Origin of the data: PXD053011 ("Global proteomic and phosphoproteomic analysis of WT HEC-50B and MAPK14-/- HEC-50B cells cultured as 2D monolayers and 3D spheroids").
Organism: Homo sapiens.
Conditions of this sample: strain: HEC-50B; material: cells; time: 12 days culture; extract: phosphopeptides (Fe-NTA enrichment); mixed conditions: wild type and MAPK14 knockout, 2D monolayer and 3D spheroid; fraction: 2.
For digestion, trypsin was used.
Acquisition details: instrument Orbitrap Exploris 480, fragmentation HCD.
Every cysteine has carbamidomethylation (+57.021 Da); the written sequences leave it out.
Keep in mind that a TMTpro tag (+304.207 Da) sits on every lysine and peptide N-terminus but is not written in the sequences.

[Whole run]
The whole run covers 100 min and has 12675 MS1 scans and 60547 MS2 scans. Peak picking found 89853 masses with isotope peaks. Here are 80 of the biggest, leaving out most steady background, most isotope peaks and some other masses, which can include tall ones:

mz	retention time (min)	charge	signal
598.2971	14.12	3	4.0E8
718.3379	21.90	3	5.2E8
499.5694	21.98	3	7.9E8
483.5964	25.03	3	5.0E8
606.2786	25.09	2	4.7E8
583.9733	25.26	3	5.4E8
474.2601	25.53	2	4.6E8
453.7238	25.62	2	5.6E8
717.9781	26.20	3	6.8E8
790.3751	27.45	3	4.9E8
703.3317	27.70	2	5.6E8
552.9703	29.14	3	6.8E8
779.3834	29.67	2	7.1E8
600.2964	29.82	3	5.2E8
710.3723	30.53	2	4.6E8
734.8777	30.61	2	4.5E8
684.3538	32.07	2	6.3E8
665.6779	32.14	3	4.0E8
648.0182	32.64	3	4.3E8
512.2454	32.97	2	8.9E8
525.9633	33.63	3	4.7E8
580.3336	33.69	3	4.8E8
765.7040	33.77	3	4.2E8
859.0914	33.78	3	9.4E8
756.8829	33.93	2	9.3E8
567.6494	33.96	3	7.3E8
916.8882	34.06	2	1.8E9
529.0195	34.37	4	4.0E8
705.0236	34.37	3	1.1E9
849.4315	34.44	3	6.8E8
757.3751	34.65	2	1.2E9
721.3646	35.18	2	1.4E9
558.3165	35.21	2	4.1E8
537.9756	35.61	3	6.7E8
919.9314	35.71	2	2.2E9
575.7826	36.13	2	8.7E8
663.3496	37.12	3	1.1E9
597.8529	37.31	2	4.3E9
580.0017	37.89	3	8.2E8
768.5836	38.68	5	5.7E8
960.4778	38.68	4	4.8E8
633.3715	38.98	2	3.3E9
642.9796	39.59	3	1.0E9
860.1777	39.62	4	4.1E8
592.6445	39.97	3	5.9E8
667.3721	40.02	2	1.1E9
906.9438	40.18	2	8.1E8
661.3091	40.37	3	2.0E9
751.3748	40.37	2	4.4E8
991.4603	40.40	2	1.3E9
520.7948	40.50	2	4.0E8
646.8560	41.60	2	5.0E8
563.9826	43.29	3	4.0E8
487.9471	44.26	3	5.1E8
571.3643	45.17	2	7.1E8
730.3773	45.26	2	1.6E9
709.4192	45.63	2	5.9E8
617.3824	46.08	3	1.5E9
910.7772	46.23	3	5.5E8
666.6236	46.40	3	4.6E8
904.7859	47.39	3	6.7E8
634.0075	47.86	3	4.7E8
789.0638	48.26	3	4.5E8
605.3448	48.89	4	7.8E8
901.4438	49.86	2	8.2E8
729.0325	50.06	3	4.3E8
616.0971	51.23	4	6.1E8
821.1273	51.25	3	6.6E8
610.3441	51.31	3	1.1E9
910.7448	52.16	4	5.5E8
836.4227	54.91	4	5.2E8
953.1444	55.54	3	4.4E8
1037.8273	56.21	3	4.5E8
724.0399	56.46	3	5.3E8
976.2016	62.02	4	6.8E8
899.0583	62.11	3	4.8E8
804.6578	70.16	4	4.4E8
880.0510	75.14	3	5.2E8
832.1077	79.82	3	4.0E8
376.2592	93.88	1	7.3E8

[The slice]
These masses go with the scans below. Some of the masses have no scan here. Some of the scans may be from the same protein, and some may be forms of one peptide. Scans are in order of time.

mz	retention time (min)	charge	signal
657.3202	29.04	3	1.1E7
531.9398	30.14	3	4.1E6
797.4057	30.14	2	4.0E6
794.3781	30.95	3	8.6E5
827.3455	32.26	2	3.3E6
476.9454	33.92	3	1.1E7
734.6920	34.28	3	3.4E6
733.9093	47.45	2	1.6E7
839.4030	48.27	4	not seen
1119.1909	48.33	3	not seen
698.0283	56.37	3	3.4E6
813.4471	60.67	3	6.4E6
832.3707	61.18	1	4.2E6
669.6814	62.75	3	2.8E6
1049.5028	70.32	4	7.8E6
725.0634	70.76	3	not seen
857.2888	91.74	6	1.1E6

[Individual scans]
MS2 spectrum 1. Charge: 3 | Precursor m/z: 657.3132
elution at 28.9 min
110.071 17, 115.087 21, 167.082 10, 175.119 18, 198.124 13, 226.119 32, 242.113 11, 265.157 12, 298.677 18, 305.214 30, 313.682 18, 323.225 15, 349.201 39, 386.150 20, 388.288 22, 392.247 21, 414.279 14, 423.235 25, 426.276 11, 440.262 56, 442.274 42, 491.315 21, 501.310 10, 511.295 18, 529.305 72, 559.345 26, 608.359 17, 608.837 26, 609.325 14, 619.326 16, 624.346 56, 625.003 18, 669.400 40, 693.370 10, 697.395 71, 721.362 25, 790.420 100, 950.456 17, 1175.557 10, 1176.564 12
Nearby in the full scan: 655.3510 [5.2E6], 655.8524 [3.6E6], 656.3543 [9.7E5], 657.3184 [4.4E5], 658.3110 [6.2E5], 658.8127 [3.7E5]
What it could be:
1) HSPAPQCPS(ph)PSPPAR - 98%
Ions assigned: imm H = 110.071, y1 = 175.119, int. PQ-CO = 198.124, int. PQ = 226.119, b2++ = 265.157, intact tag = 305.214, b3++ = 313.682, b4++ = 349.201, int. PQC = 386.150, a1 = 414.279, y4-NH3 = 423.235, y4 = 440.262, b1 = 442.274, a2 = 501.310, b2-H2O = 511.295, b2 = 529.305, y6 = 624.346, a4 = 669.400, y7-H3PO4 = 693.370, b4 = 697.395, y8-H3PO4 = 790.420, y9-H3PO4 = 950.456, y11-H3PO4 = 1175.557, y11-H3PO4 isotope = 1176.564

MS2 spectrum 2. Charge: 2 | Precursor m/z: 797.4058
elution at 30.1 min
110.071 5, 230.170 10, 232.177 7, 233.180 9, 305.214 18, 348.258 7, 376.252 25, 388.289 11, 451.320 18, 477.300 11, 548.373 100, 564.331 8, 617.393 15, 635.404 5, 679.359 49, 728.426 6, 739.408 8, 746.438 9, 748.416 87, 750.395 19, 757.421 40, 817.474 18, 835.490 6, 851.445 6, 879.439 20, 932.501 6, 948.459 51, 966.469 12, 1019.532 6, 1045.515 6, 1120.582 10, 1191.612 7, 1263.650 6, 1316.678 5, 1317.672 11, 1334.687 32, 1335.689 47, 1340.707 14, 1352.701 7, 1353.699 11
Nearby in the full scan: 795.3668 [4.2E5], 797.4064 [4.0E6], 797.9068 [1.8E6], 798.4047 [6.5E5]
What it could be:
1) ATSDAES(ph)PK - 99%
Ions assigned: intact tag = 305.214, a1 = 348.258, b1 = 376.252, y1 = 451.320, b2 = 477.300, y2 = 548.373, b3 = 564.331, y3-H3PO4 = 617.393, b4 = 679.359, y4-H3PO4 = 746.438, precursor-H3PO4++ = 748.416, b5 = 750.395, y5-H3PO4 = 817.474, a6 = 851.445, b6 = 879.439, y6-H3PO4 = 932.501, b7-H3PO4 = 948.459, y7-H3PO4 = 1019.532, b8-H3PO4 = 1045.515, y8-H3PO4 = 1120.582

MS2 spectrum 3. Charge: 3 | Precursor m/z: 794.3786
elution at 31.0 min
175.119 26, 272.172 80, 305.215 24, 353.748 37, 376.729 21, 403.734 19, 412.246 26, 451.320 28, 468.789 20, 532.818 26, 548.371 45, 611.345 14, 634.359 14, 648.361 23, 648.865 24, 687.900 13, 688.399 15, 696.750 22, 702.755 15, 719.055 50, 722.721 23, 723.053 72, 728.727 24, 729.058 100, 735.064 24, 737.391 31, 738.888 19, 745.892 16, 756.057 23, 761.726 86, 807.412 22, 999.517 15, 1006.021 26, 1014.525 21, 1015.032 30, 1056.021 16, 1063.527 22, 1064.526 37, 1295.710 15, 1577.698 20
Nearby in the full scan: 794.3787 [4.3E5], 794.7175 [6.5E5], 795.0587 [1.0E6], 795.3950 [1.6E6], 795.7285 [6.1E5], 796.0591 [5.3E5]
What it could be:
1) RGPHALQSSGPPSTPS(ph)S(ph)PR with an M+1 precursor - 40%
2) RGPHALQSSGPPS(ph)TPSS(ph)PR with an M+1 precursor - 20%
3) RGPHALQSSGPPST(ph)PSS(ph)PR with an M+1 precursor - 15%
Ions assigned under the best match: y1 = 175.119, y2 = 272.172, intact tag = 305.215, b4++ = 376.729, b5-NH3++ = 403.734, b5++ = 412.246, b6++ = 468.789, b7++ = 532.818, b10++ = 648.361, b10++ isotope = 648.865, b10 = 1295.710

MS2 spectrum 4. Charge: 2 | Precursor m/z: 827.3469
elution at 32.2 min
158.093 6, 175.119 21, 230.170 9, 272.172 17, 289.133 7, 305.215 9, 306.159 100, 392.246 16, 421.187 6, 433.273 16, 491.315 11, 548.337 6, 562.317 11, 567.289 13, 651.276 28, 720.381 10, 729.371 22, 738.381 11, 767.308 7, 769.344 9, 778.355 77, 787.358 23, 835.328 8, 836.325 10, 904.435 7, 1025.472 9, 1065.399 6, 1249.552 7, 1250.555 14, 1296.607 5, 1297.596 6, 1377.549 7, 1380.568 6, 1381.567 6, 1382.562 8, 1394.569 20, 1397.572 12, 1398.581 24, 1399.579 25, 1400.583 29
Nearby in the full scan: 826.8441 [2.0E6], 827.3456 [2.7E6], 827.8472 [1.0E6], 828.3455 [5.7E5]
What it could be:
1) SVGGDS(ph)DTEDMR with an M+1 precursor - 98%
Ions assigned: y1-NH3 = 158.093, y1 = 175.119, y2-NH3 = 289.133, intact tag = 305.215, y2 = 306.159, b1 = 392.246, y3 = 421.187, b2 = 491.315, b3 = 548.337, y5 = 651.276, b5 = 720.381, y7-H3PO4 = 835.328, y7-H3PO4 isotope = 836.325, b7-H3PO4 = 904.435, b10-H3PO4 = 1249.552, b10-H3PO4 isotope = 1250.555

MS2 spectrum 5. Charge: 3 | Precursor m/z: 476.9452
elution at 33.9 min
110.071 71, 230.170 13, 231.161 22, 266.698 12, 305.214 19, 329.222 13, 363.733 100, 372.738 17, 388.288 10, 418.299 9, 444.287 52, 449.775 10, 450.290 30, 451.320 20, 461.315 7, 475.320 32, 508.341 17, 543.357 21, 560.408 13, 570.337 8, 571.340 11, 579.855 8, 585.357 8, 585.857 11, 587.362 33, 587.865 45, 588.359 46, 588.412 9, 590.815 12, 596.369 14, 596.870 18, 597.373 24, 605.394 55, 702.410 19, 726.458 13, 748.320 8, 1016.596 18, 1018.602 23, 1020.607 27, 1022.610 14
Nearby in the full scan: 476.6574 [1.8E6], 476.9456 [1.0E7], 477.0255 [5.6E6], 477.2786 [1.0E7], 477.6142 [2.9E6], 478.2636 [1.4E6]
What it could be:
1) RPVS(ph)PGK - 99%
Ions assigned: b1++ = 231.161, intact tag = 305.214, b3++ = 329.222, b4-H3PO4++ = 363.733, precursor-H3PO4+++ = 444.287, y1 = 451.320, b1 = 461.315, y2 = 508.341, y3 = 605.394, b4-H3PO4 = 726.458

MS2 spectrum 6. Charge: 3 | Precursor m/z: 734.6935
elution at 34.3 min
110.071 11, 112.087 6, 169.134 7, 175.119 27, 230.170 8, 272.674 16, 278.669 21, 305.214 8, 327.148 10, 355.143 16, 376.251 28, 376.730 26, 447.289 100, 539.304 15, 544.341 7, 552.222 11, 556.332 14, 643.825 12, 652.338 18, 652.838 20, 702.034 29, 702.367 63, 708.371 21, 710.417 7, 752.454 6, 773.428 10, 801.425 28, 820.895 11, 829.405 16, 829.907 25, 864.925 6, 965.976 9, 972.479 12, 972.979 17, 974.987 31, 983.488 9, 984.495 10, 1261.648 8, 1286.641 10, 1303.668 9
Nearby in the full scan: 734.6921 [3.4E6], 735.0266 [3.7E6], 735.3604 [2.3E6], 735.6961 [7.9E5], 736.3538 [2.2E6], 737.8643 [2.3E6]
What it could be:
1) AAPPCPPCQS(ph)PVPQRR - 90%
Ions assigned: imm R-NH3 = 112.087, y1 = 175.119, y4++ = 278.669, intact tag = 305.214, int. PPC = 355.143, b1 = 376.251, y6++ = 376.730, b2 = 447.289, y4-NH3 = 539.304, b3 = 544.341, y4 = 556.332, y11-H3PO4++ = 652.338, y11-H3PO4++ isotope = 652.838, precursor-H3PO4+++ = 702.034, precursor-H3PO4+++ isotope = 702.367, y6 = 752.454, a5 = 773.428, b5 = 801.425, y14-H3PO4++ = 829.405, y14-H3PO4++ isotope = 829.907, y15-H3PO4++ = 864.925, y11-H3PO4 = 1303.668

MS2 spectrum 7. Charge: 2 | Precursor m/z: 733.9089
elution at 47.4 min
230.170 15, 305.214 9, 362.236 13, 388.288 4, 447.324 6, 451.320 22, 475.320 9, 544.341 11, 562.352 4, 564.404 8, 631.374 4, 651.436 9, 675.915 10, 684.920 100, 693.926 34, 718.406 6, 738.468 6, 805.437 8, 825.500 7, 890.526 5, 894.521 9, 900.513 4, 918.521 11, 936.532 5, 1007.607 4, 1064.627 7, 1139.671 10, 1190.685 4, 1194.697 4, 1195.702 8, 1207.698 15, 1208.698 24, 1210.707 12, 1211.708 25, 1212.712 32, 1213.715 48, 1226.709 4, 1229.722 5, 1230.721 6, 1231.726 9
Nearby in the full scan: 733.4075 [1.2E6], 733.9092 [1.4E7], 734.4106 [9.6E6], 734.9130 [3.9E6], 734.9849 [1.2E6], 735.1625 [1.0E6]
What it could be:
1) GIS(ph)SSSLK - 90%
2) GISS(ph)SSLK - 10%
Ions assigned under the best match: intact tag = 305.214, b1 = 362.236, a2 = 447.324, y1 = 451.320, b2 = 475.320, b3-H3PO4 = 544.341, y2 = 564.404, b4-H3PO4 = 631.374, y3 = 651.436, precursor-H3PO4++ = 684.920, b5-H3PO4 = 718.406, y4 = 738.468, b6-H3PO4 = 805.437, y5 = 825.500, y6-H3PO4 = 894.521, b7-H3PO4 = 918.521, y7-H3PO4 = 1007.607

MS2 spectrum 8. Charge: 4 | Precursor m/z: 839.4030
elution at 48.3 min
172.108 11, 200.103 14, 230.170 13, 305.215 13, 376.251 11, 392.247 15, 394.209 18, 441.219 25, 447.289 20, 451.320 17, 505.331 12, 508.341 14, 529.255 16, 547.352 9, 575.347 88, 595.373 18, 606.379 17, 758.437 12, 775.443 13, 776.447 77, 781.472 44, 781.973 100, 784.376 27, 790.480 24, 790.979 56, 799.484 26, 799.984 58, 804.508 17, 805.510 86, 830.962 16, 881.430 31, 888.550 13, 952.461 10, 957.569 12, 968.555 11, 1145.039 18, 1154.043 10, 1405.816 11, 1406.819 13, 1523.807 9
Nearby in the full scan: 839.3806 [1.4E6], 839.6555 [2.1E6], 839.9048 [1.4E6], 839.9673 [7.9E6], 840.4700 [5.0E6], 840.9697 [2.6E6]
What it could be:
1) AAQPPAQPCQLCGRS(ph)PLGEAPPGTPPCR - 90%
Ions assigned: intact tag = 305.215, b1 = 376.251, int. AQPP = 394.209, y8++ = 441.219, b2 = 447.289, y4 = 529.255, a3 = 547.352, b3 = 575.347, y7 = 784.376, y8 = 881.430, y9 = 952.461, b7 = 968.555, y21-H3PO4++ = 1145.039

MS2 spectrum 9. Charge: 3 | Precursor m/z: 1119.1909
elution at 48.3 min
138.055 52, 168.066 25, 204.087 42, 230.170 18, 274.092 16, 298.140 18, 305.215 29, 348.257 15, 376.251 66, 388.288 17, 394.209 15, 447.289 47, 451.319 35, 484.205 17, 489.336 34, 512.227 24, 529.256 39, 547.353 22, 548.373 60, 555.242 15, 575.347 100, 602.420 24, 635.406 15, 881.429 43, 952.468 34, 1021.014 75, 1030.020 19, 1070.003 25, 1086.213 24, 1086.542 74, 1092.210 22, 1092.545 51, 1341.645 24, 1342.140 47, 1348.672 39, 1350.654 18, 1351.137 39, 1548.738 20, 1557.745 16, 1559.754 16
What it could be:
1) AAQPPAQPCQ(deam)LCGRS(ph)PLGEAPPGTPPCR - 35%
2) AAQPPAQPCQLCGRS(ph)PLGEAPPGTPPCR with an M+1 precursor - 30%
3) AAQPPAQ(deam)PCQLCGRS(ph)PLGEAPPGTPPCR - 25%
Ions assigned under the best match: int. EAP = 298.140, intact tag = 305.215, a1 = 348.257, b1 = 376.251, int. AQPP = 394.209, b2 = 447.289, y4-NH3 = 512.227, y4 = 529.256, a3 = 547.353, b3 = 575.347, y8 = 881.429, y9 = 952.468, precursor-H3PO4+++ = 1086.542, y25-H3PO4++ = 1342.140, y13 = 1348.672

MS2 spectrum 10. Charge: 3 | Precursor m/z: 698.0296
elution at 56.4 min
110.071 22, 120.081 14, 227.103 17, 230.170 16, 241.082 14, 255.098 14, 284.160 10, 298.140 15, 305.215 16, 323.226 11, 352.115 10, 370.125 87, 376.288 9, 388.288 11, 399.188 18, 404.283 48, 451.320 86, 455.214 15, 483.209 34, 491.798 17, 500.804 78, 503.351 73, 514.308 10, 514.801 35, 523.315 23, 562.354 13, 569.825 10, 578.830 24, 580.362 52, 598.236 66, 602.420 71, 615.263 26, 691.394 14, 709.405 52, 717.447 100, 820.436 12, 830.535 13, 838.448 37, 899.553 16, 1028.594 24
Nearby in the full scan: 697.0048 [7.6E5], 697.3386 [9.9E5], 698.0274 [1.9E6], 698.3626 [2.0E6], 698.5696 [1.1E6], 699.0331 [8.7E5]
What it could be:
1) VVVDLS(ph)EQEEEK - 99%
Ions assigned: intact tag = 305.215, a1 = 376.288, b1 = 404.283, y1 = 451.320, b2 = 503.351, y2-H2O = 562.354, y2 = 580.362, b3 = 602.420, y3-H2O = 691.394, y3 = 709.405, b4 = 717.447, y4-H2O = 820.436, b5 = 830.535, y4 = 838.448, b6-H3PO4 = 899.553, b7-H3PO4 = 1028.594

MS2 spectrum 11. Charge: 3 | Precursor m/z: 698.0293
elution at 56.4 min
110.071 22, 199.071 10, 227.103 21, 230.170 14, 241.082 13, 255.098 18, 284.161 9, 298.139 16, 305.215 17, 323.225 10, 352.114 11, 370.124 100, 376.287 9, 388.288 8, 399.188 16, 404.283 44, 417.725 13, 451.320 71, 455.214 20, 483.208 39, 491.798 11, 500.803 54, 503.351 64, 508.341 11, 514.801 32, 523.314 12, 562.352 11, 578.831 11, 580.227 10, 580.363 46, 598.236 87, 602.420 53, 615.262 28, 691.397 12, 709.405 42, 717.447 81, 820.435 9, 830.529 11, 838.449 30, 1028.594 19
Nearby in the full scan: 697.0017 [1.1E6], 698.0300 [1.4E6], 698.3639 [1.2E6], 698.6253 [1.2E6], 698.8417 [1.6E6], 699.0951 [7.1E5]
The same precursor as scan 10 and at about the same time. Shared peaks include scan 10's b2, b3, b4, b5, y1, y2, y3 and y4.
What it could be:
1) VVVDLS(ph)EQEEEK - 99%
Ions assigned: intact tag = 305.215, a1 = 376.287, b1 = 404.283, y1 = 451.320, b2 = 503.351, y2-H2O = 562.352, y2 = 580.363, b3 = 602.420, y3-H2O = 691.397, y3 = 709.405, b4 = 717.447, y4-H2O = 820.435, b5 = 830.529, y4 = 838.449, b7-H3PO4 = 1028.594

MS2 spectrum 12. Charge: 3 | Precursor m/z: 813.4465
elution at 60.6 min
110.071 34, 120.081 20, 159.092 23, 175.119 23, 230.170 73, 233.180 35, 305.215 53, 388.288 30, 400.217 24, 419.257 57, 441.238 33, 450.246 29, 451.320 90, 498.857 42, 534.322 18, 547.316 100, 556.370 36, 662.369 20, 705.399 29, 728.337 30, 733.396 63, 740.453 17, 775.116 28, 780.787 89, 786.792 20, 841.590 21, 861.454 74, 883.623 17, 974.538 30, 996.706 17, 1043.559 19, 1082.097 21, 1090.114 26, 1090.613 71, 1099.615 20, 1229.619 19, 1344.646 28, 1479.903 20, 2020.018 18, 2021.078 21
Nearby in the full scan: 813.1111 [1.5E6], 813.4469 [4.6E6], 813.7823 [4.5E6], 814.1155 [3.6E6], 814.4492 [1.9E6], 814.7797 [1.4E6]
What it could be:
1) NQWQLS(ph)ADDLKK - 99%
Ions assigned: imm W = 159.092, intact tag = 305.215, b1 = 419.257, y1 = 451.320, y3++ = 498.857, b2 = 547.316, y4++ = 556.370, a3 = 705.399, b3 = 733.396, y8-H3PO4++ = 740.453, precursor-H3PO4+++ = 780.787, b4 = 861.454, y2 = 883.623, b5 = 974.538, y3 = 996.706, b6-H3PO4 = 1043.559, b8-H3PO4 = 1229.619, b9-H3PO4 = 1344.646, y8-H3PO4 = 1479.903

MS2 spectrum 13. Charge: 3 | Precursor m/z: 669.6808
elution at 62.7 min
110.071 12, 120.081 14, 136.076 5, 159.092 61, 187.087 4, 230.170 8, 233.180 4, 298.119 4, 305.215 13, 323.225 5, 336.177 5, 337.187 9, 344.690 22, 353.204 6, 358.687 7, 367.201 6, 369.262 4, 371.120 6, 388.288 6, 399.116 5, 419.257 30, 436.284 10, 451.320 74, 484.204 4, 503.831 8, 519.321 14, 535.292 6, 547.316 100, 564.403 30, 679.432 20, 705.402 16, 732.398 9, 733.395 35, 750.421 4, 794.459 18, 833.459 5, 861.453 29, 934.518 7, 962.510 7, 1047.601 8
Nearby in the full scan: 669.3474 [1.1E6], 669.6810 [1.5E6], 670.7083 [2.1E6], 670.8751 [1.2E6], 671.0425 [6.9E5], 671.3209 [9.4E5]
What it could be:
1) NQWQLS(ph)ADDLK with an M+1 precursor - 99%
Ions assigned: imm W = 159.092, intact tag = 305.215, b1 = 419.257, y1 = 451.320, a2 = 519.321, b2 = 547.316, y2 = 564.403, y3 = 679.432, a3 = 705.402, b3 = 733.395, y4 = 794.459, a4 = 833.459, b4 = 861.453, y6-H3PO4 = 934.518, y7-H3PO4 = 1047.601

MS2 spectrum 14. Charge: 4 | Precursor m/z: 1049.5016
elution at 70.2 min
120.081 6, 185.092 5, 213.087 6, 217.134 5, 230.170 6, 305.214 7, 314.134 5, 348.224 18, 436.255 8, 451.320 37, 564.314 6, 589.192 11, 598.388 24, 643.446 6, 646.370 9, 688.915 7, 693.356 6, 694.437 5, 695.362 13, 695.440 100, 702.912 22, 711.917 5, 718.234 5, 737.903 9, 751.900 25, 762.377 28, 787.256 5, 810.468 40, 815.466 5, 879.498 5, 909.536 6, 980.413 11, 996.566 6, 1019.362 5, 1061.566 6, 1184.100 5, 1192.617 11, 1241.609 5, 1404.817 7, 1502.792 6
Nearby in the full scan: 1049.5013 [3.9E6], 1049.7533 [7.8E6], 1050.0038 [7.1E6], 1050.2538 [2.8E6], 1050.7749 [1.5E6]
What it could be:
1) MQES(ph)PKLPQQSYNFDPDTCDESVDPFK - 99%
Ions assigned: imm F = 120.081, int. DP-CO = 185.092, int. DP = 213.087, intact tag = 305.214, int. PDT = 314.134, y3++ = 348.224, b1 = 436.255, y1 = 451.320, b2 = 564.314, int. PDTCD = 589.192, y2 = 598.388, int. PKL = 643.446, b6-H3PO4++ = 646.370, b3 = 693.356, b6++ = 695.362, y3 = 695.440, b7-H3PO4++ = 702.912, int. PDTCDE = 718.234, b7++ = 751.900, b4-H3PO4 = 762.377, y4 = 810.468, b9-H3PO4++ = 815.466, b10-H3PO4++ = 879.498, y5 = 909.536, y6 = 996.566, b13-H3PO4++ = 1061.566, b14++ = 1184.100, b15-H3PO4++ = 1192.617, b15++ = 1241.609, b7-H3PO4 = 1404.817, b7 = 1502.792

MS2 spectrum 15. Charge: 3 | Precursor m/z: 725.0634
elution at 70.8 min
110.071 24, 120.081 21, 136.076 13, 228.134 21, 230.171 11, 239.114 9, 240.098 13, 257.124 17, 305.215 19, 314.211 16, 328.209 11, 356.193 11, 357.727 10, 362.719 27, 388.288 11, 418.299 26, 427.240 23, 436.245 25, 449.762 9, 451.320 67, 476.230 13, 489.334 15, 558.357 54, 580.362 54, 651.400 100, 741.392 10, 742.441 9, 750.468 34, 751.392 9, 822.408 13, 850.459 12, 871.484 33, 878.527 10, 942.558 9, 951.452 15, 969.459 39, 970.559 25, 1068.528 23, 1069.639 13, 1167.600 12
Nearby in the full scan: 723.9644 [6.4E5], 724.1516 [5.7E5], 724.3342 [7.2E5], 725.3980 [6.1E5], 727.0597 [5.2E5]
What it could be:
1) LAS(ph)PSEVVQQVAEK - 99%
Ions assigned: int. VQ = 228.134, int. QQ = 257.124, intact tag = 305.215, int. VQQ = 356.193, b1 = 418.299, y1 = 451.320, b2 = 489.334, b3-H3PO4 = 558.357, y2 = 580.362, y3 = 651.400, b5-H3PO4 = 742.441, y4 = 750.468, b5-H2O = 822.408, b6-H3PO4 = 871.484, y5 = 878.527, b6-H2O = 951.452, b6 = 969.459, b7-H3PO4 = 970.559, b7 = 1068.528, b8 = 1167.600

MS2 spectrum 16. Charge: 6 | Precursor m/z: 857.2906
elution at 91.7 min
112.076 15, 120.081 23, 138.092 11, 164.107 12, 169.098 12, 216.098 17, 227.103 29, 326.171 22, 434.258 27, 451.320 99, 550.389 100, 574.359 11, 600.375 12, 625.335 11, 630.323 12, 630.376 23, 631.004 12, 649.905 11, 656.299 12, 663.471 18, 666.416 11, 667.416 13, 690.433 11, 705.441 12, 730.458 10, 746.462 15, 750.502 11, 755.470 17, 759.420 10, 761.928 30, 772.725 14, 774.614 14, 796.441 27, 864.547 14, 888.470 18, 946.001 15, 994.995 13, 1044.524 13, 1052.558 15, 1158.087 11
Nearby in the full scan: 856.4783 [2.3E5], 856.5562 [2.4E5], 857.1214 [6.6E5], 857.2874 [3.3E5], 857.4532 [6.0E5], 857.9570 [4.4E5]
What it could be:
1) EPVEETTKS(ph)PSDVNISAQPALSNFISQLEPEVFNSLVK with an M+2 precursor - 70%
Ions assigned: imm F = 120.081, int. PA = 169.098, int. SQ = 216.098, int. EP = 227.103, int. PVE = 326.171, b1 = 434.258, y1 = 451.320, y2 = 550.389, int. PALSNF = 630.323, b3 = 630.376, y3 = 663.471, y4 = 750.502, b4 = 759.420, b8++ = 761.928, b9-H3PO4++ = 796.441, y5 = 864.547, b5 = 888.470, b12-H3PO4++ = 946.001, b12++ = 994.995, b13++ = 1044.524, b14-H3PO4++ = 1052.558, b15++ = 1158.087

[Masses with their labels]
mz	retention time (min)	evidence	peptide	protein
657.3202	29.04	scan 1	HSPAPQCPS(ph)PSPPAR	TBKBP1
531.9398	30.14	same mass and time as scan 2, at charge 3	ATSDAES(ph)PK	TACC2
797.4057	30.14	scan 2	ATSDAES(ph)PK	TACC2
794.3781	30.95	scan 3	RGPHALQSSGPPSTPS(ph)S(ph)PR with an M+1 precursor (only a guess)	HIVEP2, if the peptide is right
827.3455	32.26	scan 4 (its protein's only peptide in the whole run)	SVGGDS(ph)DTEDMR with an M+1 precursor	TASOR (rests on one peptide)
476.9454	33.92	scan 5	RPVS(ph)PGK	HIVEP2
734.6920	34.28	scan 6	AAPPCPPCQS(ph)PVPQRR	TBKBP1
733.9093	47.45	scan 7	GIS(ph)SSSLK (site uncertain)	HIVEP2
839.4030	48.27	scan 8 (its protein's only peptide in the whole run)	AAQPPAQPCQLCGRS(ph)PLGEAPPGTPPCR	ZNF428 (rests on one peptide)
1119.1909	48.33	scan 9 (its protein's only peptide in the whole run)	AAQPPAQPCQ(deam)LCGRS(ph)PLGEAPPGTPPCR (uncertain)	ZNF428 (rests on one peptide)
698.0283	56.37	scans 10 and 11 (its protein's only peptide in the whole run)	VVVDLS(ph)EQEEEK	TRMT1 (rests on one peptide)
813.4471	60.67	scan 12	NQWQLS(ph)ADDLKK	CNP
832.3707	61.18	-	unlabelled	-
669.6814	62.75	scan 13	NQWQLS(ph)ADDLK with an M+1 precursor	CNP
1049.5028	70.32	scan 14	MQES(ph)PKLPQQSYNFDPDTCDESVDPFK	TACC2
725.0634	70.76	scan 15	LAS(ph)PSEVVQQVAEK	HIVEP2
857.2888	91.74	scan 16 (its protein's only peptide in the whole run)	EPVEETTKS(ph)PSDVNISAQPALSNFISQLEPEVFNSLVK with an M+2 precursor (uncertain)	TASOR, if the peptide is right (rests on one peptide)

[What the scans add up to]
- Scans 1 and 6: 2 peptides of TANK-binding kinase 1-binding protein 1 (TBKBP1, A7MCY6). These scans cover residues 341-371 of its 615 residues.
- Scans 2 and 14: 2 peptides of Transforming acidic coiled-coil-containing protein 2 (TACC2, O95359). These scans cover residues 1104-1112 and 2356-2382 of its 2948 residues.
- Scans 5, 7 and 15: 3 peptides of Transcription factor HIVEP2 (HIVEP2, P31629). These scans cover residues 69-82, 617-624 and 2115-2121 of its 2446 residues. Scan 3 may belong here too.
- Scans 12 and 13: 2 peptides of 2',3'-cyclic-nucleotide 3'-phosphodiesterase (CNP, P09543). These scans cover residues 165-176 of its 421 residues.